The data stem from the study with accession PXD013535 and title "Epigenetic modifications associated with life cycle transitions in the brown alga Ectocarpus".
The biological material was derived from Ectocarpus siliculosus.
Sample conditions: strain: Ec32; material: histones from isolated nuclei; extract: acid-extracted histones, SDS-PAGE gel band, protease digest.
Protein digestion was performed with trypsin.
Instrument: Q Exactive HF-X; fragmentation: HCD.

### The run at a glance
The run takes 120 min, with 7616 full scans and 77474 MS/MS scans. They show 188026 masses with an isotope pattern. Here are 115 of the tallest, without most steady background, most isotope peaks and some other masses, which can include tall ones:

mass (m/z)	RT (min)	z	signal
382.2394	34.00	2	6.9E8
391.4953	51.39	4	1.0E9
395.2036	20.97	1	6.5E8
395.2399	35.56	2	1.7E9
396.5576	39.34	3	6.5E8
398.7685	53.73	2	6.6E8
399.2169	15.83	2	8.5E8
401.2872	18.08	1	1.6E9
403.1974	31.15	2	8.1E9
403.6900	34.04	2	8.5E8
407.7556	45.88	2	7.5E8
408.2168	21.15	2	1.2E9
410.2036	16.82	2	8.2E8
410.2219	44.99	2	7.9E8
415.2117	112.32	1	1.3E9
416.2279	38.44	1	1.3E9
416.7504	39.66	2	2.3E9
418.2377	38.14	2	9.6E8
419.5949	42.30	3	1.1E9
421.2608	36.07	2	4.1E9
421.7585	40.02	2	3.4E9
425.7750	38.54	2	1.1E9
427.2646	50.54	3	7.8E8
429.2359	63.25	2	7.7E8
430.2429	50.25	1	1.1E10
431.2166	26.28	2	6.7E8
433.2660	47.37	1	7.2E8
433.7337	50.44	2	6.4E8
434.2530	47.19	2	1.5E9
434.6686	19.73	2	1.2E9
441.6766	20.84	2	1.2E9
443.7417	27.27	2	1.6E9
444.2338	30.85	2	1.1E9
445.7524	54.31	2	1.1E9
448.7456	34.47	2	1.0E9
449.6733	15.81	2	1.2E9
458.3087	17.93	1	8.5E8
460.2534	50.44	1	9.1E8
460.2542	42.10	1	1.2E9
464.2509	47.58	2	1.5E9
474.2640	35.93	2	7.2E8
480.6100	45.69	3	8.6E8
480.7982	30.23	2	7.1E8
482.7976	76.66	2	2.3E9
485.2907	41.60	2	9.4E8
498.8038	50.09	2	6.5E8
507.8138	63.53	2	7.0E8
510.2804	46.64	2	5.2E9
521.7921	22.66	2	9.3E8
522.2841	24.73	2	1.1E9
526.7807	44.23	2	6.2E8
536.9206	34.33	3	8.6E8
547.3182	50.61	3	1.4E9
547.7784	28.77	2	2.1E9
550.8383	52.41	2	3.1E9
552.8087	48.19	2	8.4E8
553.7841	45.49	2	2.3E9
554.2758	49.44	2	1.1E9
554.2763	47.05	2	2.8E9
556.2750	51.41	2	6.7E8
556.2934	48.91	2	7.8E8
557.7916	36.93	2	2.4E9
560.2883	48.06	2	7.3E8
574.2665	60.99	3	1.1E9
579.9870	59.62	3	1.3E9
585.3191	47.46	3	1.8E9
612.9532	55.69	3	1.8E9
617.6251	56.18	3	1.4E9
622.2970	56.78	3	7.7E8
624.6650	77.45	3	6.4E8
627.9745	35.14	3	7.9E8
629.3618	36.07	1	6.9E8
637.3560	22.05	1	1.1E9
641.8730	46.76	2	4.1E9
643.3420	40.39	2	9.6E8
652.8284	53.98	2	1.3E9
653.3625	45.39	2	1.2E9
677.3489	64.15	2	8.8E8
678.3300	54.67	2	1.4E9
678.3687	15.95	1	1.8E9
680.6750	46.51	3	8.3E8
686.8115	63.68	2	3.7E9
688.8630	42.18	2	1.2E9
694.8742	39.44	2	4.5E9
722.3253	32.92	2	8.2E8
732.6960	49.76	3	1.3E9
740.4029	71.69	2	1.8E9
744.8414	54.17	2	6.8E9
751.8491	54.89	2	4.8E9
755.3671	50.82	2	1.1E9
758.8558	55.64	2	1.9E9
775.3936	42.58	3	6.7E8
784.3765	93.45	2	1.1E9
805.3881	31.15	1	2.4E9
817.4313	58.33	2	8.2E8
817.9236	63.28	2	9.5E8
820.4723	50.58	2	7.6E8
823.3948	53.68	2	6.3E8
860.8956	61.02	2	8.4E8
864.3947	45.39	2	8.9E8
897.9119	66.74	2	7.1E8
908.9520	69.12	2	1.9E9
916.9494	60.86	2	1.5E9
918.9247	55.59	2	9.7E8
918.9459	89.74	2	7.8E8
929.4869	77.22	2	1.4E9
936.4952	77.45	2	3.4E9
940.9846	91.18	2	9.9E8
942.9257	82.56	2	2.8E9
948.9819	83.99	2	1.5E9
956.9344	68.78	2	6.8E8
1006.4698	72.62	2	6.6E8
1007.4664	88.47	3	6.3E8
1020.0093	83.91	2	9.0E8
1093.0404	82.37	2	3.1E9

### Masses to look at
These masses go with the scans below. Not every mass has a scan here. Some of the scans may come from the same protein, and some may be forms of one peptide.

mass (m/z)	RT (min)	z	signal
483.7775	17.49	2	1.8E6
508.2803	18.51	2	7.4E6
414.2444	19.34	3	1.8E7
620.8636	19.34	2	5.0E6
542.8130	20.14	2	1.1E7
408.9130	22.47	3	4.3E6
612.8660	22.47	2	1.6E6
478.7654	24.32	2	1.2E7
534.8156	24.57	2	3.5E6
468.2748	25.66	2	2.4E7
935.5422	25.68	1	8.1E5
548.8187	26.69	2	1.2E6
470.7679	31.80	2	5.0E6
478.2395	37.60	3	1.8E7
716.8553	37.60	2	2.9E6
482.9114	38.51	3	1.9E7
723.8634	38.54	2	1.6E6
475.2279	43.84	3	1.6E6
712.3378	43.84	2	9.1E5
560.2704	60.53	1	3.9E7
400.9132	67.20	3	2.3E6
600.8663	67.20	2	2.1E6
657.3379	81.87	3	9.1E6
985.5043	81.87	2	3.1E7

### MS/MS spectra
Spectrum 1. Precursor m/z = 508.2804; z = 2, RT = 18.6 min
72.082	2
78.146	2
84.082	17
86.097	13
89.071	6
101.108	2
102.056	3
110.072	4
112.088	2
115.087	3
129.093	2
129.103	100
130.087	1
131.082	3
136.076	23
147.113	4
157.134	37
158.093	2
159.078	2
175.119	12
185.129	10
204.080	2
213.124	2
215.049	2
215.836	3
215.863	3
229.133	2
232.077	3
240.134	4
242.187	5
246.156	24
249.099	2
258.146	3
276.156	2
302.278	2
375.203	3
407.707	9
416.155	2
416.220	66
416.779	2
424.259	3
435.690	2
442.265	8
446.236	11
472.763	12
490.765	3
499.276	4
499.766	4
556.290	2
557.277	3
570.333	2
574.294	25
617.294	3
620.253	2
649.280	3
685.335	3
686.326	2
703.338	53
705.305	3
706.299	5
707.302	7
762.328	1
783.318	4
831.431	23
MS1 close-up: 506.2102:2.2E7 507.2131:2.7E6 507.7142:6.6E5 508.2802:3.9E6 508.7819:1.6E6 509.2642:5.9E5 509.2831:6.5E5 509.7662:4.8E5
Interpretation: ALKEQAEAR
ID confidence: near certain
Alternative assignments: none found
From: Ribosomal protein L19 (Esi_0024_0173, D8LJA8)
Assigned peaks: {"416.22": "y7++", "703.34": "y6", "157.13": "a2", "574.29": "y5", "246.16": "y2", "831.43": "y7", "84.08": "Imm-K-NH3", "86.10": "Imm-L/I", "175.12": "y1", "472.76": "y8++", "446.24": "y4", "185.13": "b2", "407.71": "y7-NH3++", "442.27": "b4", "242.19": "internal LK", "240.13": "internal KE-H2O", "499.77": "precursor-NH3++", "499.28": "precursor-H2O++", "375.20": "y3", "258.15": "internal KE", "102.06": "Imm-E", "424.26": "b4-H2O", "556.29": "y5-H2O", "229.13": "y2-NH3", "158.09": "y1-NH3", "101.11": "Imm-K", "112.09": "Imm-R-NH3", "213.12": "b4-NH3++"}

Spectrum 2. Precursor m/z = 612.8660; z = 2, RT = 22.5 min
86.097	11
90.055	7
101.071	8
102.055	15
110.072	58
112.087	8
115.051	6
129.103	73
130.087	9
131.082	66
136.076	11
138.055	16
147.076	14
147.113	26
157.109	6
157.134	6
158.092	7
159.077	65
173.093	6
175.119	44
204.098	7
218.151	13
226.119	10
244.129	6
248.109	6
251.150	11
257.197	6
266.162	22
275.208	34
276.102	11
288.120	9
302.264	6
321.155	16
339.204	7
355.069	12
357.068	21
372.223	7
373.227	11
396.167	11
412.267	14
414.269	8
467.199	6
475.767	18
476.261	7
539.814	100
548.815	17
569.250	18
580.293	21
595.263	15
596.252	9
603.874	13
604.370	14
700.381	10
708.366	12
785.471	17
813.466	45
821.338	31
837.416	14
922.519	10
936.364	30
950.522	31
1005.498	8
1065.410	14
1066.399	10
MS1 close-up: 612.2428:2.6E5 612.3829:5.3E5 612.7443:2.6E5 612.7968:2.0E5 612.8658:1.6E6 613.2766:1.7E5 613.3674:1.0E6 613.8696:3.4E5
Interpretation: RVLMEAIHKK
ID confidence: very likely
Alternative assignments: none found
From: Ribosomal protein L19 (Esi_0024_0173, D8LJA8)
Assigned peaks: {"539.81": "b9++", "129.10": "y1-H2O", "110.07": "Imm-H", "813.47": "b7", "275.21": "y2", "950.52": "b8", "147.11": "y1", "475.77": "b8++", "785.47": "a7", "102.06": "Imm-E", "412.27": "y3", "86.10": "Imm-L/I", "700.38": "b6", "130.09": "y1-NH3", "112.09": "Imm-R-NH3", "257.20": "y2-H2O"}

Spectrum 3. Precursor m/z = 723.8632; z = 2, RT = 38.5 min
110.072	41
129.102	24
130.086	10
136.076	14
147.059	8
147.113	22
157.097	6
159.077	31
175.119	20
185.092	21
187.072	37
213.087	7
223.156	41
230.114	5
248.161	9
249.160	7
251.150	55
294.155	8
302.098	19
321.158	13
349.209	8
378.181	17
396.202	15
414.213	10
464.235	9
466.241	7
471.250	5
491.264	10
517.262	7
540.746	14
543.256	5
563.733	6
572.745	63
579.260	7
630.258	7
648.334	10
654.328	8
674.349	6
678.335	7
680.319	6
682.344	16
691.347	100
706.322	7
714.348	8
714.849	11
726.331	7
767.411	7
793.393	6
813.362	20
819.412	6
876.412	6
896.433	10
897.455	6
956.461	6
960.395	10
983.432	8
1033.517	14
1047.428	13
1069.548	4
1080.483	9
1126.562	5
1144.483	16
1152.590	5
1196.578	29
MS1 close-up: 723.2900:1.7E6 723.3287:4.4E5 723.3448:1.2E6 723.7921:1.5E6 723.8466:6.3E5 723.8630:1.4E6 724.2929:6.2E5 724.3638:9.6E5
Interpretation: HLYHELYLGC(pam)K
ID confidence: very likely
Alternative assignments: none found
From: Ribosomal protein L19 (Esi_0024_0173, D8LJA8)
Assigned peaks: {"251.15": "b2", "110.07": "Imm-H", "223.16": "a2", "1196.58": "y9", "129.10": "y1-H2O", "147.11": "y1", "378.18": "y3", "396.20": "b3-H2O", "1033.52": "y8", "136.08": "Imm-Y", "321.16": "y2", "491.26": "y4", "414.21": "b3", "130.09": "y1-NH3", "654.33": "y5", "517.26": "y8++", "767.41": "y6", "793.39": "b6", "956.46": "b7", "680.32": "b5", "543.26": "internal LYHE", "1126.56": "b9", "1069.55": "b8"}

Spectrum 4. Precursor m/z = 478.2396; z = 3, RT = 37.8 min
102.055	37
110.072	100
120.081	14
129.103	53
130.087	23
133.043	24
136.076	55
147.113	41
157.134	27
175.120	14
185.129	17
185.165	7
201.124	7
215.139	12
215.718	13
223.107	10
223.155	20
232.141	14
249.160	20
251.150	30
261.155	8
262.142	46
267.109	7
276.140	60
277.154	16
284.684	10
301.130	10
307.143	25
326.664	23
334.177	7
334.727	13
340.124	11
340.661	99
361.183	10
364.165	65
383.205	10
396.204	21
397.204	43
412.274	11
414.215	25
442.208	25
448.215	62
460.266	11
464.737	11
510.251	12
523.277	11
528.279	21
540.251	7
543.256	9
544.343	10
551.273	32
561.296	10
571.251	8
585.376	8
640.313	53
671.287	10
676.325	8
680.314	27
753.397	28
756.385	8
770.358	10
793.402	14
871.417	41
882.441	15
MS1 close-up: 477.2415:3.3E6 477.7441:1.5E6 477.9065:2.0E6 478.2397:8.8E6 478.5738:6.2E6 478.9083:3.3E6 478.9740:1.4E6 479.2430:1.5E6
Against scan 3, this peptide measures about 14.01 Da lighter. Shared peaks include scan 3's b2, b3, b5, b6 and y1. Moved by the same mass, divided by the ion's charge: that scan's y2 to 307.14, y3 to 364.17, y5 to 640.31, y6 to 753.40, y8++ to 510.25.
Interpretation: HLYHELYLGC(cam)K
ID confidence: near certain
Alternative assignments: none found
From: Ribosomal protein L19 (Esi_0024_0173, D8LJA8)
Assigned peaks: {"110.07": "Imm-H", "340.66": "b5++", "364.17": "y3", "276.14": "b4++", "136.08": "Imm-Y", "129.10": "y1-H2O", "640.31": "y5", "397.20": "b6++", "147.11": "y1", "102.06": "Imm-E", "551.27": "b4", "251.15": "b2", "753.40": "y6", "680.31": "b5", "414.22": "b3", "307.14": "y2", "133.04": "Imm-C(cam)", "130.09": "y1-NH3", "396.20": "b3-H2O", "223.16": "a2", "249.16": "internal LY-CO", "277.15": "internal LY", "882.44": "y7", "793.40": "b6", "510.25": "y8++", "523.28": "a4", "301.13": "internal YH", "543.26": "internal LYHE", "267.11": "internal HE", "334.18": "internal YLG"}

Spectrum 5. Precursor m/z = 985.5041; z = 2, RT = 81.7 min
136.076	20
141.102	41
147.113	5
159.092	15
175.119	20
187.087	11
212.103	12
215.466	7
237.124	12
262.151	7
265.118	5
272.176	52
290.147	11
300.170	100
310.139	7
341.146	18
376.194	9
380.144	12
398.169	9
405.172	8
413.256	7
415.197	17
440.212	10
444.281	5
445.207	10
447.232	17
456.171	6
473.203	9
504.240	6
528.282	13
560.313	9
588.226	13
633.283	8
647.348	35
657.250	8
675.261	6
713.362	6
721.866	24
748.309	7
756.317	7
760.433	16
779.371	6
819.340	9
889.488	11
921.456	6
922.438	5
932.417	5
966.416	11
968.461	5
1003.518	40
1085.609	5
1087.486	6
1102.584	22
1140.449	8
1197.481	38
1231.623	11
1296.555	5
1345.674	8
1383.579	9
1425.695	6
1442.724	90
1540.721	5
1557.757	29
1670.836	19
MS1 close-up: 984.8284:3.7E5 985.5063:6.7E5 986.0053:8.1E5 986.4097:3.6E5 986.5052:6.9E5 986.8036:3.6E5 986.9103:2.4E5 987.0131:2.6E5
Interpretation: IWLDPNEVNEISLANSR
ID confidence: near certain
Alternative assignments: none found
From: Ribosomal protein L19 (Esi_0024_0173, D8LJA8)
Assigned peaks: {"300.17": "b2", "1442.72": "y13", "272.18": "a2", "1003.52": "y9", "647.35": "y6", "1557.76": "y14", "721.87": "y13++", "1102.58": "y10", "175.12": "y1", "1670.84": "y15", "341.15": "internal PNE", "447.23": "y4", "415.20": "internal WLD", "760.43": "y7", "159.09": "Imm-W", "528.28": "b4", "212.10": "internal PN", "1231.62": "y11", "440.21": "internal LDPN", "560.31": "y5", "376.19": "y3", "1345.67": "y12", "262.15": "y2", "413.26": "b3", "1425.70": "y13-NH3", "456.17": "internal DPNE", "1540.72": "y14-NH3"}

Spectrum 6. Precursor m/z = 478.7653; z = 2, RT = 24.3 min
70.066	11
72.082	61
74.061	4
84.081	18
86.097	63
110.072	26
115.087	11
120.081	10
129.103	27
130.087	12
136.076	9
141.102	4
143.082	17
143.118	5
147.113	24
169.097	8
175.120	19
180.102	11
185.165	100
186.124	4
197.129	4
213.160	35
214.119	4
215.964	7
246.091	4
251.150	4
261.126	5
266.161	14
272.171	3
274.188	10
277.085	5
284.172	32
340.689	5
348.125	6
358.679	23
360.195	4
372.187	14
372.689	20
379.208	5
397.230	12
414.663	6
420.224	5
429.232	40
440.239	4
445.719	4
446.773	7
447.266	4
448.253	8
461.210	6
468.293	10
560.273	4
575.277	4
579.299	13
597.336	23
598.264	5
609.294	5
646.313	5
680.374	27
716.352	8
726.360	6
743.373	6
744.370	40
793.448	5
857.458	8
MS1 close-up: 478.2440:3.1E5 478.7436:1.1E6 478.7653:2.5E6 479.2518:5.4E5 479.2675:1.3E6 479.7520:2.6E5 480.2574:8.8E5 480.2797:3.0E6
Interpretation: VLM(ox)EAIHK
ID confidence: near certain
Alternative assignments: none found
From: Ribosomal protein L19 (Esi_0024_0173, D8LJA8)
Assigned peaks: {"185.17": "a2", "86.10": "Imm-L/I", "72.08": "Imm-V", "744.37": "y6", "429.23": "y7++", "213.16": "b2", "284.17": "y2", "680.37": "y6-CH4SO", "129.10": "y1-H2O", "110.07": "Imm-H", "147.11": "y1", "597.34": "y5", "372.69": "y6++", "84.08": "Imm-K-NH3", "266.16": "y2-H2O", "397.23": "y7-CH4SO++", "130.09": "y1-NH3", "468.29": "y4", "857.46": "y7", "461.21": "internal LM(ox)EA", "726.36": "y6-H2O", "348.13": "internal M(ox)EA", "340.69": "y6-CH4SO++", "277.09": "internal M(ox)E", "261.13": "internal LM(ox)", "420.22": "y7-H2O++", "360.20": "b3", "251.15": "internal IH", "560.27": "b5"}

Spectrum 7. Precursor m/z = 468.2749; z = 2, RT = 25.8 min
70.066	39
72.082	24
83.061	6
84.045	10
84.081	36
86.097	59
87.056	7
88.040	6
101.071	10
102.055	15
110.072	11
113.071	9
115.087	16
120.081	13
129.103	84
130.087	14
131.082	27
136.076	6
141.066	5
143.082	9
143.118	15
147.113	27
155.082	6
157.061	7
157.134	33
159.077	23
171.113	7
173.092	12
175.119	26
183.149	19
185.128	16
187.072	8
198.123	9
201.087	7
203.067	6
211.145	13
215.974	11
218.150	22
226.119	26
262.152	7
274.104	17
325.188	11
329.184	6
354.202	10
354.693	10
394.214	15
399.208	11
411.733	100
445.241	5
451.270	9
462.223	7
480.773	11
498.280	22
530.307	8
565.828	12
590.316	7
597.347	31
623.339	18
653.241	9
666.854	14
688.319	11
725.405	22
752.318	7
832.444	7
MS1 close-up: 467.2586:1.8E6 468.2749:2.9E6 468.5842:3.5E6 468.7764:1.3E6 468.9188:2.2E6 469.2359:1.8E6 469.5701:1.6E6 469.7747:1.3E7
Interpretation: LPQVVHSR
ID confidence: near certain
Alternative assignments: none found
From: Ribosomal protein L19 (Esi_0024_0173, D8LJA8)
Assigned peaks: {"411.73": "y7++", "86.10": "Imm-L/I", "70.07": "Imm-P", "597.35": "y5", "175.12": "y1", "72.08": "Imm-V", "725.41": "y6", "498.28": "y4", "183.15": "a2", "211.15": "b2", "325.19": "internal PQV", "399.21": "y3", "110.07": "Imm-H", "84.05": "Imm-Q-NH3", "354.69": "y6-NH3++", "354.20": "y6-H2O++", "101.07": "Imm-Q", "262.15": "y2"}
Probably mixed in: ASDAVKEIKDEAK, charge 3, m/z 468.58; its peaks: y1 147.11, b2 159.08, y2 218.15, b3 274.10, y4 462.22, y5 590.32, y7 832.44

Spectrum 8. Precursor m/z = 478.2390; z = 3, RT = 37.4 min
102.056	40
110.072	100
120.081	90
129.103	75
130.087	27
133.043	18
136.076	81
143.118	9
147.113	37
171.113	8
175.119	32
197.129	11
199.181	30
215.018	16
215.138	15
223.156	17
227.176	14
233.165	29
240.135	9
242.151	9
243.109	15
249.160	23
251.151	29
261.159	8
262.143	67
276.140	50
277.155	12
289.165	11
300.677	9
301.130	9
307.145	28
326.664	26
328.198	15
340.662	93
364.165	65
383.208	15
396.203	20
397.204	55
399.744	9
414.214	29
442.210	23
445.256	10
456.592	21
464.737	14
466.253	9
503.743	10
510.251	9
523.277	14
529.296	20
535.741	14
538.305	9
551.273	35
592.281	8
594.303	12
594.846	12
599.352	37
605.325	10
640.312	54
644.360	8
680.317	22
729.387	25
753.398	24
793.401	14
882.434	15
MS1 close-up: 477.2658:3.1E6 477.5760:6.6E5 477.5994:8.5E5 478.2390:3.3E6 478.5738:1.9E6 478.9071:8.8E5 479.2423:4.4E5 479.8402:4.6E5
The same precursor as scan 4 and at about the same time. Shared peaks include scan 4's b6++, y1, y2, y3, y5, y6, y7 and y8++.
Interpretation: HLYHELYLGC(cam)K
ID confidence: near certain
Alternative assignments: none found
From: Ribosomal protein L19 (Esi_0024_0173, D8LJA8)
Assigned peaks: {"110.07": "Imm-H", "340.66": "b5++", "136.08": "Imm-Y", "129.10": "y1-H2O", "364.17": "y3", "397.20": "b6++", "640.31": "y5", "276.14": "b4++", "102.06": "Imm-E", "147.11": "y1", "551.27": "b4", "251.15": "b2", "414.21": "b3", "307.15": "y2", "130.09": "y1-NH3", "753.40": "y6", "249.16": "internal LY-CO", "680.32": "b5", "396.20": "b3-H2O", "133.04": "Imm-C(cam)", "223.16": "a2", "882.43": "y7", "793.40": "b6", "523.28": "a4", "277.16": "internal LY", "301.13": "internal YH", "510.25": "y8++", "143.12": "internal LG-CO", "171.11": "internal LG"}

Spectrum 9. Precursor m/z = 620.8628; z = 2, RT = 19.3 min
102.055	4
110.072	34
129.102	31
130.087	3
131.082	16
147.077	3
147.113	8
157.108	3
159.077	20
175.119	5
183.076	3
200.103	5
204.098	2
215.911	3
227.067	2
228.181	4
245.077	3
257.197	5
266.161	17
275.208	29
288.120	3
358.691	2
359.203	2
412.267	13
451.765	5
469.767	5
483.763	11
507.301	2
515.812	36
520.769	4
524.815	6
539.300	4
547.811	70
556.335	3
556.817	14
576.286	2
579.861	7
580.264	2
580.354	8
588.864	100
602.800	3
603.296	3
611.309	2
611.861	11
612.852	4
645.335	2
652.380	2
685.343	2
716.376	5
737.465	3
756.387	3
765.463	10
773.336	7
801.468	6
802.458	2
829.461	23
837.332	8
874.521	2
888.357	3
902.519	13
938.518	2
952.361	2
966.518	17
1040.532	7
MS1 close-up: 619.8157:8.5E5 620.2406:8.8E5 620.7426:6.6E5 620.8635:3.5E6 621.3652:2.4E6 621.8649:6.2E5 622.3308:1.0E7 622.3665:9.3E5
Compared with scan 2, this peptide measures about 15.99 Da heavier. Recurring here: that scan's y1, y2 and y3. Shifted by that mass, divided by the ion's charge: that scan's b6 to 716.38, b7 to 829.46, b8 to 966.52, b8++ to 483.76, b9++ to 547.81.
Interpretation: RVLM(ox)EAIHKK
ID confidence: near certain
Alternative assignments: none found
From: Ribosomal protein L19 (Esi_0024_0173, D8LJA8)
Assigned peaks: {"588.86": "precursor-CH4SO++", "547.81": "b9++", "110.07": "Imm-H", "129.10": "y1-H2O", "275.21": "y2", "829.46": "b7", "966.52": "b8", "412.27": "y3", "902.52": "b8-CH4SO", "611.86": "precursor-H2O++", "483.76": "b8++", "765.46": "b7-CH4SO", "147.11": "y1", "801.47": "a7", "257.20": "y2-H2O", "716.38": "b6", "539.30": "b9-NH3++", "102.06": "Imm-E", "228.18": "a2", "130.09": "y1-NH3", "645.34": "b5", "938.52": "a8", "358.69": "b6++", "652.38": "b6-CH4SO"}

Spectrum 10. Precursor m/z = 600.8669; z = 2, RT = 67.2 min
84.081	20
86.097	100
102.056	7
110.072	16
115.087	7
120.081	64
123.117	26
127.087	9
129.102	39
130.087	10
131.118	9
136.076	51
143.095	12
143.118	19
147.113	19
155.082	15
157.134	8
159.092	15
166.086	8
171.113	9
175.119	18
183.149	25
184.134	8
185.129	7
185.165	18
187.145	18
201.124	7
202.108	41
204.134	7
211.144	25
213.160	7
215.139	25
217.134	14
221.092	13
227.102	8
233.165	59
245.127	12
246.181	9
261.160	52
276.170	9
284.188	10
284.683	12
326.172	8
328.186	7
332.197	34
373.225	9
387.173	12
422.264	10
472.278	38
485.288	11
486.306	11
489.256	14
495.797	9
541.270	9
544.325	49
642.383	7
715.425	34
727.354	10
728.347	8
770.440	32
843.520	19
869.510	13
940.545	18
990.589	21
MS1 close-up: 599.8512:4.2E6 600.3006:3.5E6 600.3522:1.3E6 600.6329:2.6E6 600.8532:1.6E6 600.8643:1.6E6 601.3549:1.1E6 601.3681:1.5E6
Interpretation: LPFKLIWQR
ID confidence: near certain
Alternative assignments: none found
From: Ribosomal protein L19 (Esi_0024_0173, D8LJA8)
Assigned peaks: {"86.10": "Imm-L/I", "120.08": "Imm-F", "544.33": "y8++", "715.43": "y5", "183.15": "a2", "211.14": "b2", "990.59": "y7", "84.08": "Imm-K-NH3", "843.52": "y6", "175.12": "y1", "159.09": "Imm-W", "489.26": "y3", "486.31": "b4", "422.26": "y6++", "373.23": "internal PFK", "495.80": "y7++"}

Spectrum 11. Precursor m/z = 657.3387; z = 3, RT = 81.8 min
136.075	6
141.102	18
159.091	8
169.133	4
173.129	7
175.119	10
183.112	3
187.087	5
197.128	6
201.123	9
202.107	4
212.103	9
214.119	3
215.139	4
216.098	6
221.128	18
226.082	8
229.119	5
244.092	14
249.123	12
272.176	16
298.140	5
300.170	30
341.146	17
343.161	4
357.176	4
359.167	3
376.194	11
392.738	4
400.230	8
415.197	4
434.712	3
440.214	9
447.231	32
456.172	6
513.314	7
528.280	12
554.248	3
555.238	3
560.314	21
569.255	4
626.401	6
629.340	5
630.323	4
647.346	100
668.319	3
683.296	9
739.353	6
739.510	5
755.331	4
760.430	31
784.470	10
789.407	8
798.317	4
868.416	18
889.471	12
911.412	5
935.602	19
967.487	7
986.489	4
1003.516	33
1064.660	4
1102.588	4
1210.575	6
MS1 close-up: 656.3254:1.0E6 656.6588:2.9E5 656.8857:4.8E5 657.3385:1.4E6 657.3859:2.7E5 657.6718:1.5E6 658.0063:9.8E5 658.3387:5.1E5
Same neutral mass as scan 5, at another charge and at about the same time. Recurring here: scan 5's y1, y3, y4, y5, y6, y7, y9 and y10.
Interpretation: IWLDPNEVNEISLANSR
ID confidence: near certain
Alternative assignments: none found
From: Ribosomal protein L19 (Esi_0024_0173, D8LJA8)
Assigned peaks: {"647.35": "y6", "1003.52": "y9", "447.23": "y4", "760.43": "y7", "300.17": "b2", "560.31": "y5", "868.42": "b7", "341.15": "internal PNE", "272.18": "a2", "244.09": "internal NE", "528.28": "b4", "889.47": "y8", "376.19": "y3", "175.12": "y1", "683.30": "internal PNEVNE", "212.10": "internal PN", "440.21": "internal LDPN", "201.12": "internal IS", "226.08": "internal NE-H2O", "159.09": "Imm-W", "173.13": "internal IS-CO", "967.49": "b8", "456.17": "internal DPNE", "216.10": "internal NE-CO", "1210.58": "b10", "229.12": "internal LD", "629.34": "y6-H2O", "343.16": "internal NEV", "415.20": "internal WLD", "630.32": "y6-NH3", "357.18": "internal NEI", "986.49": "y9-NH3", "1102.59": "y10", "183.11": "internal IS-H2O", "359.17": "y3-NH3", "214.12": "internal VN"}
Probably mixed in: TFEPVLLLGPAR, charge 2, m/z 656.89; its peaks: b2 249.12, y4 400.23, y5 513.31, y6 626.40, y9 935.60

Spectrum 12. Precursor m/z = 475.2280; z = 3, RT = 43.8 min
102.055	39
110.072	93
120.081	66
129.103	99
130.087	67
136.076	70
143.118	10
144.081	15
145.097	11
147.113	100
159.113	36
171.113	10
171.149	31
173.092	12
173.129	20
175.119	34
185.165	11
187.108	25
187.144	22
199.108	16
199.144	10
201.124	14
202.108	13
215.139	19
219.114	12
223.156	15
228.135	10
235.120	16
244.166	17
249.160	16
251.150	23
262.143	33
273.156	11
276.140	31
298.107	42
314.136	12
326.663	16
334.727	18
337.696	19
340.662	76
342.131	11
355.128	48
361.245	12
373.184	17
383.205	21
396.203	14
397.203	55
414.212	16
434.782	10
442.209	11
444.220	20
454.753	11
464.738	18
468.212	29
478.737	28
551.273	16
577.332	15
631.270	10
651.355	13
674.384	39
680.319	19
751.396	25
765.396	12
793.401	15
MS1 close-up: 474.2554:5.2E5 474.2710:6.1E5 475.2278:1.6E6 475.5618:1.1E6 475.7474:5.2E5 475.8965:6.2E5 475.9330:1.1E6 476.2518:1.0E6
Relative to scan 8, the neutral mass is about 9.03 Da lighter. Shared peaks include that scan's b3, b4, b4++, b5, b5++, b6, b6++ and y1. Moved by the same mass: that scan's y2 to 298.11, y3 to 355.13, y5 to 631.27.
Interpretation: HLYHELYLGC(triox)K
ID confidence: very likely
Alternative assignments: none found
From: Ribosomal protein L19 (Esi_0024_0173, D8LJA8)
Assigned peaks: {"147.11": "y1", "129.10": "y1-H2O", "110.07": "Imm-H", "340.66": "b5++", "136.08": "Imm-Y", "130.09": "y1-NH3", "397.20": "b6++", "355.13": "y3", "298.11": "y2", "102.06": "Imm-E", "276.14": "b4++", "468.21": "y4", "478.74": "b7++", "251.15": "b2", "680.32": "b5", "414.21": "b3", "551.27": "b4", "223.16": "a2", "793.40": "b6", "396.20": "b3-H2O", "171.11": "internal LG", "143.12": "internal LG-CO", "631.27": "y5"}

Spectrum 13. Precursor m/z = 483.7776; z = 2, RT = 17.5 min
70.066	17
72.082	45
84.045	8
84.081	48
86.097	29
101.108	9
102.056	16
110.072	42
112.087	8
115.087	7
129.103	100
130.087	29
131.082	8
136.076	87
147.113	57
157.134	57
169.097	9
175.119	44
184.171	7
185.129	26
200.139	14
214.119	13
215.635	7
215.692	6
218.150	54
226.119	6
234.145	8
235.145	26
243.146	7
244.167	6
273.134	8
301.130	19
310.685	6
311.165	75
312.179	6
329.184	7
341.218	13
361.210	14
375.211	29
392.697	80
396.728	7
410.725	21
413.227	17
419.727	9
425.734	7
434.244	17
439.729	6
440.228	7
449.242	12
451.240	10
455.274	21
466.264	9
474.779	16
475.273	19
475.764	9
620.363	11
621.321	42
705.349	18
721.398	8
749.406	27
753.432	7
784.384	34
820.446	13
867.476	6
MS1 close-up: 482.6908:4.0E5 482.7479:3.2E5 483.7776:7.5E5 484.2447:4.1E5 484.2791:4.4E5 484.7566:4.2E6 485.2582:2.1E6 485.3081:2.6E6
Interpretation: VNLRHEAK
ID confidence: near certain
Alternative assignments: none found
From: Ribosomal protein L19 (Esi_0024_0173, D8LJA8)
Assigned peaks: {"129.10": "y1-H2O", "147.11": "y1", "218.15": "y2", "84.08": "Imm-K-NH3", "72.08": "Imm-V", "110.07": "Imm-H", "86.10": "Imm-L/I", "130.09": "y1-NH3", "749.41": "b6", "410.73": "b7++", "434.24": "y7++", "102.06": "Imm-E", "200.14": "y2-H2O", "820.45": "b7", "214.12": "b2", "620.36": "b5", "101.11": "Imm-K", "84.05": "Imm-E-H2O", "112.09": "Imm-R-NH3", "329.18": "y3-H2O", "753.43": "y6", "425.73": "y7-NH3++", "867.48": "y7", "310.69": "b5++"}

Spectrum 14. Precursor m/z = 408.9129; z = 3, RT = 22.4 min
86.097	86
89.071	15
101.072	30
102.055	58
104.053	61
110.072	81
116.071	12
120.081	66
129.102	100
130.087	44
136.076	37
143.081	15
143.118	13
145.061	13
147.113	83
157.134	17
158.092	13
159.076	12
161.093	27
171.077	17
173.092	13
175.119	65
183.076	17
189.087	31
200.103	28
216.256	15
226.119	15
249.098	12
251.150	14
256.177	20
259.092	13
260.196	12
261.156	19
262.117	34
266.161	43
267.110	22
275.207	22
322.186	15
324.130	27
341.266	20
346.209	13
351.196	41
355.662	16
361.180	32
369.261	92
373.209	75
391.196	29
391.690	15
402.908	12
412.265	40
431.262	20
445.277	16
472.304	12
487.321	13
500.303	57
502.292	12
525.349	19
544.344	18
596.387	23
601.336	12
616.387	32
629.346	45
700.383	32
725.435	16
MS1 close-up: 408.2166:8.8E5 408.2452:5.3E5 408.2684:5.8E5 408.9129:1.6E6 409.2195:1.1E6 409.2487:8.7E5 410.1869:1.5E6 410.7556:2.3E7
Same neutral mass as scan 2, at another charge and at about the same time. The peaks in common include that scan's b6, y1, y2 and y3.
Interpretation: RVLMEAIHKK
ID confidence: near certain
Alternative assignments: none found
From: Ribosomal protein L19 (Esi_0024_0173, D8LJA8)
Assigned peaks: {"129.10": "y1-H2O", "369.26": "b3", "86.10": "Imm-L/I", "147.11": "y1", "110.07": "Imm-H", "104.05": "Imm-M", "102.06": "Imm-E", "500.30": "b4", "629.35": "b5", "130.09": "y1-NH3", "412.27": "y3", "700.38": "b6", "596.39": "y5", "275.21": "y2", "341.27": "a3", "256.18": "b2", "525.35": "y4", "725.44": "y6", "322.19": "internal AIH", "402.91": "precursor-H2O+++", "472.30": "a4"}

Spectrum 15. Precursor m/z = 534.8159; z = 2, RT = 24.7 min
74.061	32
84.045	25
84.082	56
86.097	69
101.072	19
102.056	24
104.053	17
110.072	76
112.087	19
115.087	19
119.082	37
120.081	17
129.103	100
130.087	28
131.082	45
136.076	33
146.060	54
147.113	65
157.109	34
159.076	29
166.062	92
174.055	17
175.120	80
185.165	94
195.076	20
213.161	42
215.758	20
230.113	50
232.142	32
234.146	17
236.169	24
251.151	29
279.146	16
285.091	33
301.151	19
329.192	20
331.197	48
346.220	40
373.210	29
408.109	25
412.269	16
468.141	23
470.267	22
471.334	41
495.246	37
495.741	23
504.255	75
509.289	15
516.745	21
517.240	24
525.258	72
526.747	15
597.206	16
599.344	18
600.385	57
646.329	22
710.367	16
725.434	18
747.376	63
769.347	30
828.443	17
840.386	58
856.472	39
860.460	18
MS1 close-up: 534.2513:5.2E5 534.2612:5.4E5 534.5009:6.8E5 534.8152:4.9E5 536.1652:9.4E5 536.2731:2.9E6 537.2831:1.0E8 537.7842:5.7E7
Compared with scan 14, this peptide measures about 156.10 Da lighter. The peaks in common include scan 14's y1, y3 and y6. Shifted by that mass: that scan's b3 to 213.16 (b2 here).
Interpretation: VLMEAIHKK
ID confidence: very likely
Alternative assignments: none found
From: Ribosomal protein L19 (Esi_0024_0173, D8LJA8)
Assigned peaks: {"129.10": "y1-H2O", "185.17": "a2", "110.07": "Imm-H", "86.10": "Imm-L/I", "147.11": "y1", "84.08": "Imm-K-NH3", "213.16": "b2", "856.47": "y7", "130.09": "y1-NH3", "84.05": "Imm-E-H2O", "102.06": "Imm-E", "725.43": "y6", "104.05": "Imm-M", "412.27": "y3"}

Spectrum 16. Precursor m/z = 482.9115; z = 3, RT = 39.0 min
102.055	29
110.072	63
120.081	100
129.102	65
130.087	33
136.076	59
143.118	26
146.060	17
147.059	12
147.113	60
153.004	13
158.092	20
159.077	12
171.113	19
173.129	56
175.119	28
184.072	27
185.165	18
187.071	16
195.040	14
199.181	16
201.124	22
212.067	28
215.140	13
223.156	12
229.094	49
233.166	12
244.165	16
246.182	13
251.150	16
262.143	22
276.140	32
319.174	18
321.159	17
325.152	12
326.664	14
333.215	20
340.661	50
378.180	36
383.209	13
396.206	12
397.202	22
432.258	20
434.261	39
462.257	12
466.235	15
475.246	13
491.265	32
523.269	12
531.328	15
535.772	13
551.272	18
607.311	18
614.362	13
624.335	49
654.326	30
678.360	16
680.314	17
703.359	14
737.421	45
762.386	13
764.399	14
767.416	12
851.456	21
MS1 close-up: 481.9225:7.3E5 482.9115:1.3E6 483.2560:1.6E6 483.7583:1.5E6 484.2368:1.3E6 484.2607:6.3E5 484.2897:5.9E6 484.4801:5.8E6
Same neutral mass as scan 3, at another charge and at about the same time. Shared peaks include that scan's b2, b5, y1, y2, y3, y4, y5 and y6.
Interpretation: HLYHELYLGC(pam)K
ID confidence: very likely
Alternative assignments: none found
From: Ribosomal protein L19 (Esi_0024_0173, D8LJA8)
Assigned peaks: {"129.10": "y1-H2O", "110.07": "Imm-H", "147.11": "y1", "136.08": "Imm-Y", "340.66": "b5++", "378.18": "y3", "130.09": "y1-NH3", "491.27": "y4", "276.14": "b4++", "654.33": "y5", "102.06": "Imm-E", "397.20": "b6++", "551.27": "b4", "321.16": "y2", "680.31": "b5", "251.15": "b2", "223.16": "a2", "767.42": "y6", "396.21": "b3-H2O"}

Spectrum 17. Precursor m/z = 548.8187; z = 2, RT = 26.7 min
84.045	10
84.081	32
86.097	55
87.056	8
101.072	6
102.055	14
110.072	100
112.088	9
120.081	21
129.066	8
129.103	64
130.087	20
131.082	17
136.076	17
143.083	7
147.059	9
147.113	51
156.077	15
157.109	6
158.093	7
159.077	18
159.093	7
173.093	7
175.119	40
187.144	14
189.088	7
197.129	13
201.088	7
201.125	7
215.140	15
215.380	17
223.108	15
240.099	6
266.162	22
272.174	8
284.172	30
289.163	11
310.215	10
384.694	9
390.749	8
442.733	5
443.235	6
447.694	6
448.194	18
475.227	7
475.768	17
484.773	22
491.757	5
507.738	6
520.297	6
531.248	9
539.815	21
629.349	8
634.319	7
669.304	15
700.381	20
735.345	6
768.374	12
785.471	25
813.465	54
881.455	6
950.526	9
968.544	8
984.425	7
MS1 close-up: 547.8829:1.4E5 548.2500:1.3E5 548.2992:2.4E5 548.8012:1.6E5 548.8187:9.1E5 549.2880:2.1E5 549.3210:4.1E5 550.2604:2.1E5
Compared with scan 14, the neutral mass is about 128.09 Da lighter. Shared peaks include that scan's b5, b6 and y1. Shifted by that mass: that scan's y3 to 284.17 (y2 here).
Interpretation: RVLMEAIHK
ID confidence: likely
Alternative assignments: none found
From: Ribosomal protein L19 (Esi_0024_0173, D8LJA8), if the peptide is right
Assigned peaks: {"110.07": "Imm-H", "129.10": "y1-H2O", "86.10": "Imm-L/I", "813.47": "b7", "147.11": "y1", "84.08": "Imm-K-NH3", "284.17": "y2", "785.47": "a7", "266.16": "y2-H2O", "539.82": "precursor-H2O++", "130.09": "y1-NH3", "700.38": "b6", "475.77": "b8++", "102.06": "Imm-E", "84.05": "Imm-E-H2O", "112.09": "Imm-R-NH3", "950.53": "b8", "629.35": "b5"}

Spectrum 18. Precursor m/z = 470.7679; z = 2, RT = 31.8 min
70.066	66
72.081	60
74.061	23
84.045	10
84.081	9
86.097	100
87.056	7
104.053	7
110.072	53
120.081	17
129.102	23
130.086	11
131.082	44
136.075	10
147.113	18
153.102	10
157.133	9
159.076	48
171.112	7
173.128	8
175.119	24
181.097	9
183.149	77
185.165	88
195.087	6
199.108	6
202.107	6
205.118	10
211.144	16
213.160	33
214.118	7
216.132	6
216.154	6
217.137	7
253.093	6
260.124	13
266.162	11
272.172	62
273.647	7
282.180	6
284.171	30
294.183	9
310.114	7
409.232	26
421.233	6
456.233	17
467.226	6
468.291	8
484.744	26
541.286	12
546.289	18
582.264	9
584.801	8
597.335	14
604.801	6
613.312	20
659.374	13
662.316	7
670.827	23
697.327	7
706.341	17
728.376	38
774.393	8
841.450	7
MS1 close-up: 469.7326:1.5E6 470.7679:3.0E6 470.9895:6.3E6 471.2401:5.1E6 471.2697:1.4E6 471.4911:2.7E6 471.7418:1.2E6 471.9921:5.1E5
Compared with scan 6, this peptide measures about 15.99 Da lighter. The peaks in common include scan 6's b2, y1, y2, y4 and y5. Shifted by that mass, divided by the ion's charge: that scan's y6 to 728.38, y7 to 841.45, y7++ to 421.23.
Interpretation: VLMEAIHK
ID confidence: near certain
Alternative assignments: none found
From: Ribosomal protein L19 (Esi_0024_0173, D8LJA8)
Assigned peaks: {"86.10": "Imm-L/I", "185.17": "a2", "72.08": "Imm-V", "110.07": "Imm-H", "728.38": "y6", "213.16": "b2", "284.17": "y2", "129.10": "y1-H2O", "147.11": "y1", "597.34": "y5", "130.09": "y1-NH3", "266.16": "y2-H2O", "84.05": "Imm-E-H2O", "84.08": "Imm-K-NH3", "468.29": "y4", "841.45": "y7", "104.05": "Imm-M", "421.23": "y7++"}

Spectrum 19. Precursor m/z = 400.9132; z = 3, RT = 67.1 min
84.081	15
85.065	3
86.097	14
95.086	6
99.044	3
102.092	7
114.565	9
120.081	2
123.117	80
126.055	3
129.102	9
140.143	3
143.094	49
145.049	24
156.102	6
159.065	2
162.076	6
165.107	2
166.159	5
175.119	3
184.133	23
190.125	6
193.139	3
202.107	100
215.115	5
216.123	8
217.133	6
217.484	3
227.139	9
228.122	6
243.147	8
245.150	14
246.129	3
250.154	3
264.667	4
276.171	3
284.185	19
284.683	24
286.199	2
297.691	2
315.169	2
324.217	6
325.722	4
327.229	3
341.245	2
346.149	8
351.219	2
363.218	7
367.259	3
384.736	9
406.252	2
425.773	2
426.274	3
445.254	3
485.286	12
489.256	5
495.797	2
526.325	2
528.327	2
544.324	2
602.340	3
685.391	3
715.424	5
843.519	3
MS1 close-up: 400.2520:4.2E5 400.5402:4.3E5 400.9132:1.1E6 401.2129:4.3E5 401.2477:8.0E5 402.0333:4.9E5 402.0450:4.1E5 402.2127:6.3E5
Same neutral mass as scan 10, at another charge and at about the same time. Shared peaks include scan 10's y1, y3, y5, y6, y7++ and y8++.
Interpretation: LPFKLIWQR
ID confidence: very likely
Alternative assignments: none found
From: Ribosomal protein L19 (Esi_0024_0173, D8LJA8)
Assigned peaks: {"84.08": "Imm-K-NH3", "86.10": "Imm-L/I", "363.22": "y8+++", "715.42": "y5", "489.26": "y3", "602.34": "y4", "843.52": "y6", "175.12": "y1", "544.32": "y8++", "120.08": "Imm-F", "495.80": "y7++"}

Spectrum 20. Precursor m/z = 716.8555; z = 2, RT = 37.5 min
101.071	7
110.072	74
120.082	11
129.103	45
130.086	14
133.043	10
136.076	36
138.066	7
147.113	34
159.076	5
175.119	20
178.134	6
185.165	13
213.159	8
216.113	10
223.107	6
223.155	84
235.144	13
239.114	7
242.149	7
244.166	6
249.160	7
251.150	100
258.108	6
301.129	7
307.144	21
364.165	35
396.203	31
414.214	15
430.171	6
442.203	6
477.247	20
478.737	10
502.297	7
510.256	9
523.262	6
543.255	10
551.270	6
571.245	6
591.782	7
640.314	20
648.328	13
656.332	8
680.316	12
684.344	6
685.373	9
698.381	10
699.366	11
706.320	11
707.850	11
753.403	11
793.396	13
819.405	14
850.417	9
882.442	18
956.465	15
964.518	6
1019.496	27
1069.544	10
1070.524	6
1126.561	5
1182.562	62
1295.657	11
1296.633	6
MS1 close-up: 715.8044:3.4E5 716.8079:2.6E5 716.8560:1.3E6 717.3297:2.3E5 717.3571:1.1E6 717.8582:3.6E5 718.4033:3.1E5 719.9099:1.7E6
Same neutral mass as scan 4, in a different charge state and at about the same time. Shared peaks include that scan's b6, y1, y2, y3, y5, y6, y7 and y8++.
Interpretation: HLYHELYLGC(cam)K
ID confidence: near certain
Alternative assignments: none found
From: Ribosomal protein L19 (Esi_0024_0173, D8LJA8)
Assigned peaks: {"251.15": "b2", "223.16": "a2", "110.07": "Imm-H", "1182.56": "y9", "129.10": "y1-H2O", "136.08": "Imm-Y", "364.17": "y3", "147.11": "y1", "396.20": "b3-H2O", "1019.50": "y8", "307.14": "y2", "640.31": "y5", "477.25": "y4", "882.44": "y7", "956.47": "b7", "414.21": "b3", "130.09": "y1-NH3", "793.40": "b6", "648.33": "y10++", "680.32": "b5", "753.40": "y6", "707.85": "precursor-H2O++", "1295.66": "y10", "1069.54": "b8", "478.74": "b7++", "543.26": "internal LYHE", "133.04": "Imm-C(cam)", "510.26": "y8++", "591.78": "y9++", "301.13": "internal YH", "430.17": "internal YHE", "551.27": "b4", "1126.56": "b9"}

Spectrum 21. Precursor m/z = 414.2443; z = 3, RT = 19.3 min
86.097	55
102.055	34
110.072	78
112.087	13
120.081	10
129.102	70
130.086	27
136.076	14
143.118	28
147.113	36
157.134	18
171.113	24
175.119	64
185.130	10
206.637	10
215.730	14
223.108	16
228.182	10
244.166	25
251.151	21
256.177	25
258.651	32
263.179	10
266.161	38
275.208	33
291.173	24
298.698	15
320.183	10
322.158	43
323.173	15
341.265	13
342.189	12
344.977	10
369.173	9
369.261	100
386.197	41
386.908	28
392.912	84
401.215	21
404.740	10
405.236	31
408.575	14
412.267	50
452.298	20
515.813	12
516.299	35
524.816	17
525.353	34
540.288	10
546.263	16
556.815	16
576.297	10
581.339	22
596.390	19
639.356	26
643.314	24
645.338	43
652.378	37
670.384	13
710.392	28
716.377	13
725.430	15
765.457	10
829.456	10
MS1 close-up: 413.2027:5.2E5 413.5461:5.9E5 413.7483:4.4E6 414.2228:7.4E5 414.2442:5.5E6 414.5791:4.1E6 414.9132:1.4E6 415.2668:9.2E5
Same neutral mass as scan 9, at another charge and at about the same time. Recurring here: scan 9's b5, b6, b7, y1, y2 and y3.
Interpretation: RVLM(ox)EAIHKK
ID confidence: near certain
Alternative assignments: none found
From: Ribosomal protein L19 (Esi_0024_0173, D8LJA8)
Assigned peaks: {"369.26": "b3", "392.91": "precursor-CH4SO+++", "110.07": "Imm-H", "129.10": "y1-H2O", "86.10": "Imm-L/I", "412.27": "y3", "645.34": "b5", "266.16": "internal HK", "652.38": "b6-CH4SO", "147.11": "y1", "516.30": "b4", "525.35": "y4", "102.06": "Imm-E", "275.21": "y2", "258.65": "b4++", "130.09": "y1-NH3", "256.18": "b2", "581.34": "b5-CH4SO", "251.15": "internal IH", "452.30": "b4-CH4SO", "596.39": "y5", "157.13": "internal AI-CO", "323.17": "b5++", "725.43": "y6", "298.70": "y5++", "341.27": "a3", "716.38": "b6", "112.09": "Imm-R-NH3", "765.46": "b7-CH4SO", "120.08": "b2-NH3++", "263.18": "y4++", "206.64": "y3++", "185.13": "internal AI", "228.18": "a2", "829.46": "b7"}

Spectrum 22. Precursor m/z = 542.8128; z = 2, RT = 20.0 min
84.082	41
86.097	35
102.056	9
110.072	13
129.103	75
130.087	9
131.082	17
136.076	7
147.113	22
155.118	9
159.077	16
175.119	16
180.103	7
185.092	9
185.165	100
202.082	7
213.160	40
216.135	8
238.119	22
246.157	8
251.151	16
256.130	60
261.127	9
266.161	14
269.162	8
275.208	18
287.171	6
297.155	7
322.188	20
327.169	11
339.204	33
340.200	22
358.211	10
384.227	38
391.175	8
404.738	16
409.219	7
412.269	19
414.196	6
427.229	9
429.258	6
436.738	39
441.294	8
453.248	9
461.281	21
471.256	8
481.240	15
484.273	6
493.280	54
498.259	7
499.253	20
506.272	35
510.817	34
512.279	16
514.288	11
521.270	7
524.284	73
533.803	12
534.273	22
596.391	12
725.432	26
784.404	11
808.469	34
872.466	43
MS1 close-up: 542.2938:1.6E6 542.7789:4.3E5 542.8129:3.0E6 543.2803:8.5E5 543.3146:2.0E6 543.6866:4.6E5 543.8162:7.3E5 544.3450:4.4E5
Compared with scan 15, the neutral mass is about 15.99 Da heavier. Recurring here: that scan's b2, y1, y3 and y6. Shifted by that mass: scan 15's y7 to 872.47.
Interpretation: VLM(ox)EAIHKK
ID confidence: near certain
Alternative assignments: none found
From: Ribosomal protein L19 (Esi_0024_0173, D8LJA8)
Assigned peaks: {"185.17": "a2", "129.10": "y1-H2O", "493.28": "y8++", "872.47": "y7", "84.08": "Imm-K-NH3", "213.16": "b2", "436.74": "y7++", "86.10": "Imm-L/I", "510.82": "precursor-CH4SO++", "808.47": "y7-CH4SO", "725.43": "y6", "147.11": "y1", "461.28": "y8-CH4SO++", "322.19": "internal AIH", "412.27": "y3", "275.21": "y2", "404.74": "y7-CH4SO++", "110.07": "Imm-H", "596.39": "y5", "533.80": "precursor-H2O++", "102.06": "Imm-E", "130.09": "y1-NH3", "484.27": "y8-H2O++"}

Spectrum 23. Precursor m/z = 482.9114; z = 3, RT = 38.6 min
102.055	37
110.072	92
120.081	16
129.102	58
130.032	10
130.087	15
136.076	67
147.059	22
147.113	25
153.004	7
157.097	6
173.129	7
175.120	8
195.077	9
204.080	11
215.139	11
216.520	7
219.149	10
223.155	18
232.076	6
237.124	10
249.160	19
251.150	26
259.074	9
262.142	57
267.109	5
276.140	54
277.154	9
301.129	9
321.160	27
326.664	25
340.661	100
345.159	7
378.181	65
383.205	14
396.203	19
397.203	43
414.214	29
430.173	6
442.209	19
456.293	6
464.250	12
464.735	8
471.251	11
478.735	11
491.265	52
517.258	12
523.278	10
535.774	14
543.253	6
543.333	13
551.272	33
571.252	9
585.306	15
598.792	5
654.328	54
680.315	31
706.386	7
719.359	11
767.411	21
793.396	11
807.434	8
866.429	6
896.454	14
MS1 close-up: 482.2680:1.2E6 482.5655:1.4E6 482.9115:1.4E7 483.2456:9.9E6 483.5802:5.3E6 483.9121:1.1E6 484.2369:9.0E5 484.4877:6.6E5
Same precursor as scan 16 and at about the same time. The peaks in common include that scan's b5++, b6++, y1, y2, y3, y4, y5 and y6.
Interpretation: HLYHELYLGC(pam)K
ID confidence: very likely
Alternative assignments: none found
From: Ribosomal protein L19 (Esi_0024_0173, D8LJA8)
Assigned peaks: {"340.66": "b5++", "110.07": "Imm-H", "136.08": "Imm-Y", "378.18": "y3", "129.10": "y1-H2O", "276.14": "b4++", "654.33": "y5", "491.27": "y4", "397.20": "b6++", "102.06": "Imm-E", "551.27": "b4", "680.32": "b5", "414.21": "b3", "321.16": "y2", "251.15": "b2", "147.11": "y1", "767.41": "y6", "249.16": "internal LY-CO", "396.20": "b3-H2O", "223.16": "a2", "130.09": "y1-NH3", "896.45": "y7", "517.26": "y8++", "793.40": "b6", "478.74": "b7++", "204.08": "internal GC(pam)-CO", "523.28": "a4", "277.15": "internal LY", "301.13": "internal YH", "345.16": "internal LGC(pam)", "430.17": "internal YHE", "232.08": "internal GC(pam)", "543.25": "internal LYHE", "598.79": "y9++", "267.11": "internal HE"}

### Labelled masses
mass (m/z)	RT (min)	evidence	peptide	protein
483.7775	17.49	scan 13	VNLRHEAK	Ribosomal protein L19 (D8LJA8)
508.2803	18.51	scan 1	ALKEQAEAR	Ribosomal protein L19 (D8LJA8)
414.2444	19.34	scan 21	RVLM(ox)EAIHKK	Ribosomal protein L19 (D8LJA8)
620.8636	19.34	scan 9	RVLM(ox)EAIHKK	Ribosomal protein L19 (D8LJA8)
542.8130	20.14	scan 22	VLM(ox)EAIHKK	Ribosomal protein L19 (D8LJA8)
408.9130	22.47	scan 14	RVLMEAIHKK	Ribosomal protein L19 (D8LJA8)
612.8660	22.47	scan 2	RVLMEAIHKK	Ribosomal protein L19 (D8LJA8)
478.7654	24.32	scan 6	VLM(ox)EAIHK	Ribosomal protein L19 (D8LJA8)
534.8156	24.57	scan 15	VLMEAIHKK	Ribosomal protein L19 (D8LJA8)
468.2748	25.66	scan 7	LPQVVHSR	Ribosomal protein L19 (D8LJA8)
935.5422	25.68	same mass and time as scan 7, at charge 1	LPQVVHSR	Ribosomal protein L19 (D8LJA8)
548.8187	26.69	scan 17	RVLMEAIHK (uncertain)	Ribosomal protein L19 (D8LJA8), if the peptide is right
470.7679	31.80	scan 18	VLMEAIHK	Ribosomal protein L19 (D8LJA8)
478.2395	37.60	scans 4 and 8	HLYHELYLGC(cam)K	Ribosomal protein L19 (D8LJA8)
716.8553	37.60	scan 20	HLYHELYLGC(cam)K	Ribosomal protein L19 (D8LJA8)
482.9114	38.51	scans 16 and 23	HLYHELYLGC(pam)K	Ribosomal protein L19 (D8LJA8)
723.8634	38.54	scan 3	HLYHELYLGC(pam)K	Ribosomal protein L19 (D8LJA8)
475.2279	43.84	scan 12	HLYHELYLGC(triox)K	Ribosomal protein L19 (D8LJA8)
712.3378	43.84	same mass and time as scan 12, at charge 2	HLYHELYLGC(triox)K	Ribosomal protein L19 (D8LJA8)
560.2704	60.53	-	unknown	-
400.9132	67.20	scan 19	LPFKLIWQR	Ribosomal protein L19 (D8LJA8)
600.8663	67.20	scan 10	LPFKLIWQR	Ribosomal protein L19 (D8LJA8)
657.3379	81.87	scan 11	IWLDPNEVNEISLANSR	Ribosomal protein L19 (D8LJA8)
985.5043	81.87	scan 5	IWLDPNEVNEISLANSR	Ribosomal protein L19 (D8LJA8)

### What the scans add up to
- Scans 1, 2, 3, 4, 5, 6, 7, 8, 9, 10, 11, 12, 13, 14, 15, 16, 18, 19, 20, 21, 22 and 23: 9 peptides of Ribosomal protein L19 (Esi_0024_0173, D8LJA8). These scans cover residues 22-38, 53-60, 63-70, 89-97, 118-128, 136-145 and 154-162 of its 190 residues. Scan 17 may belong here too.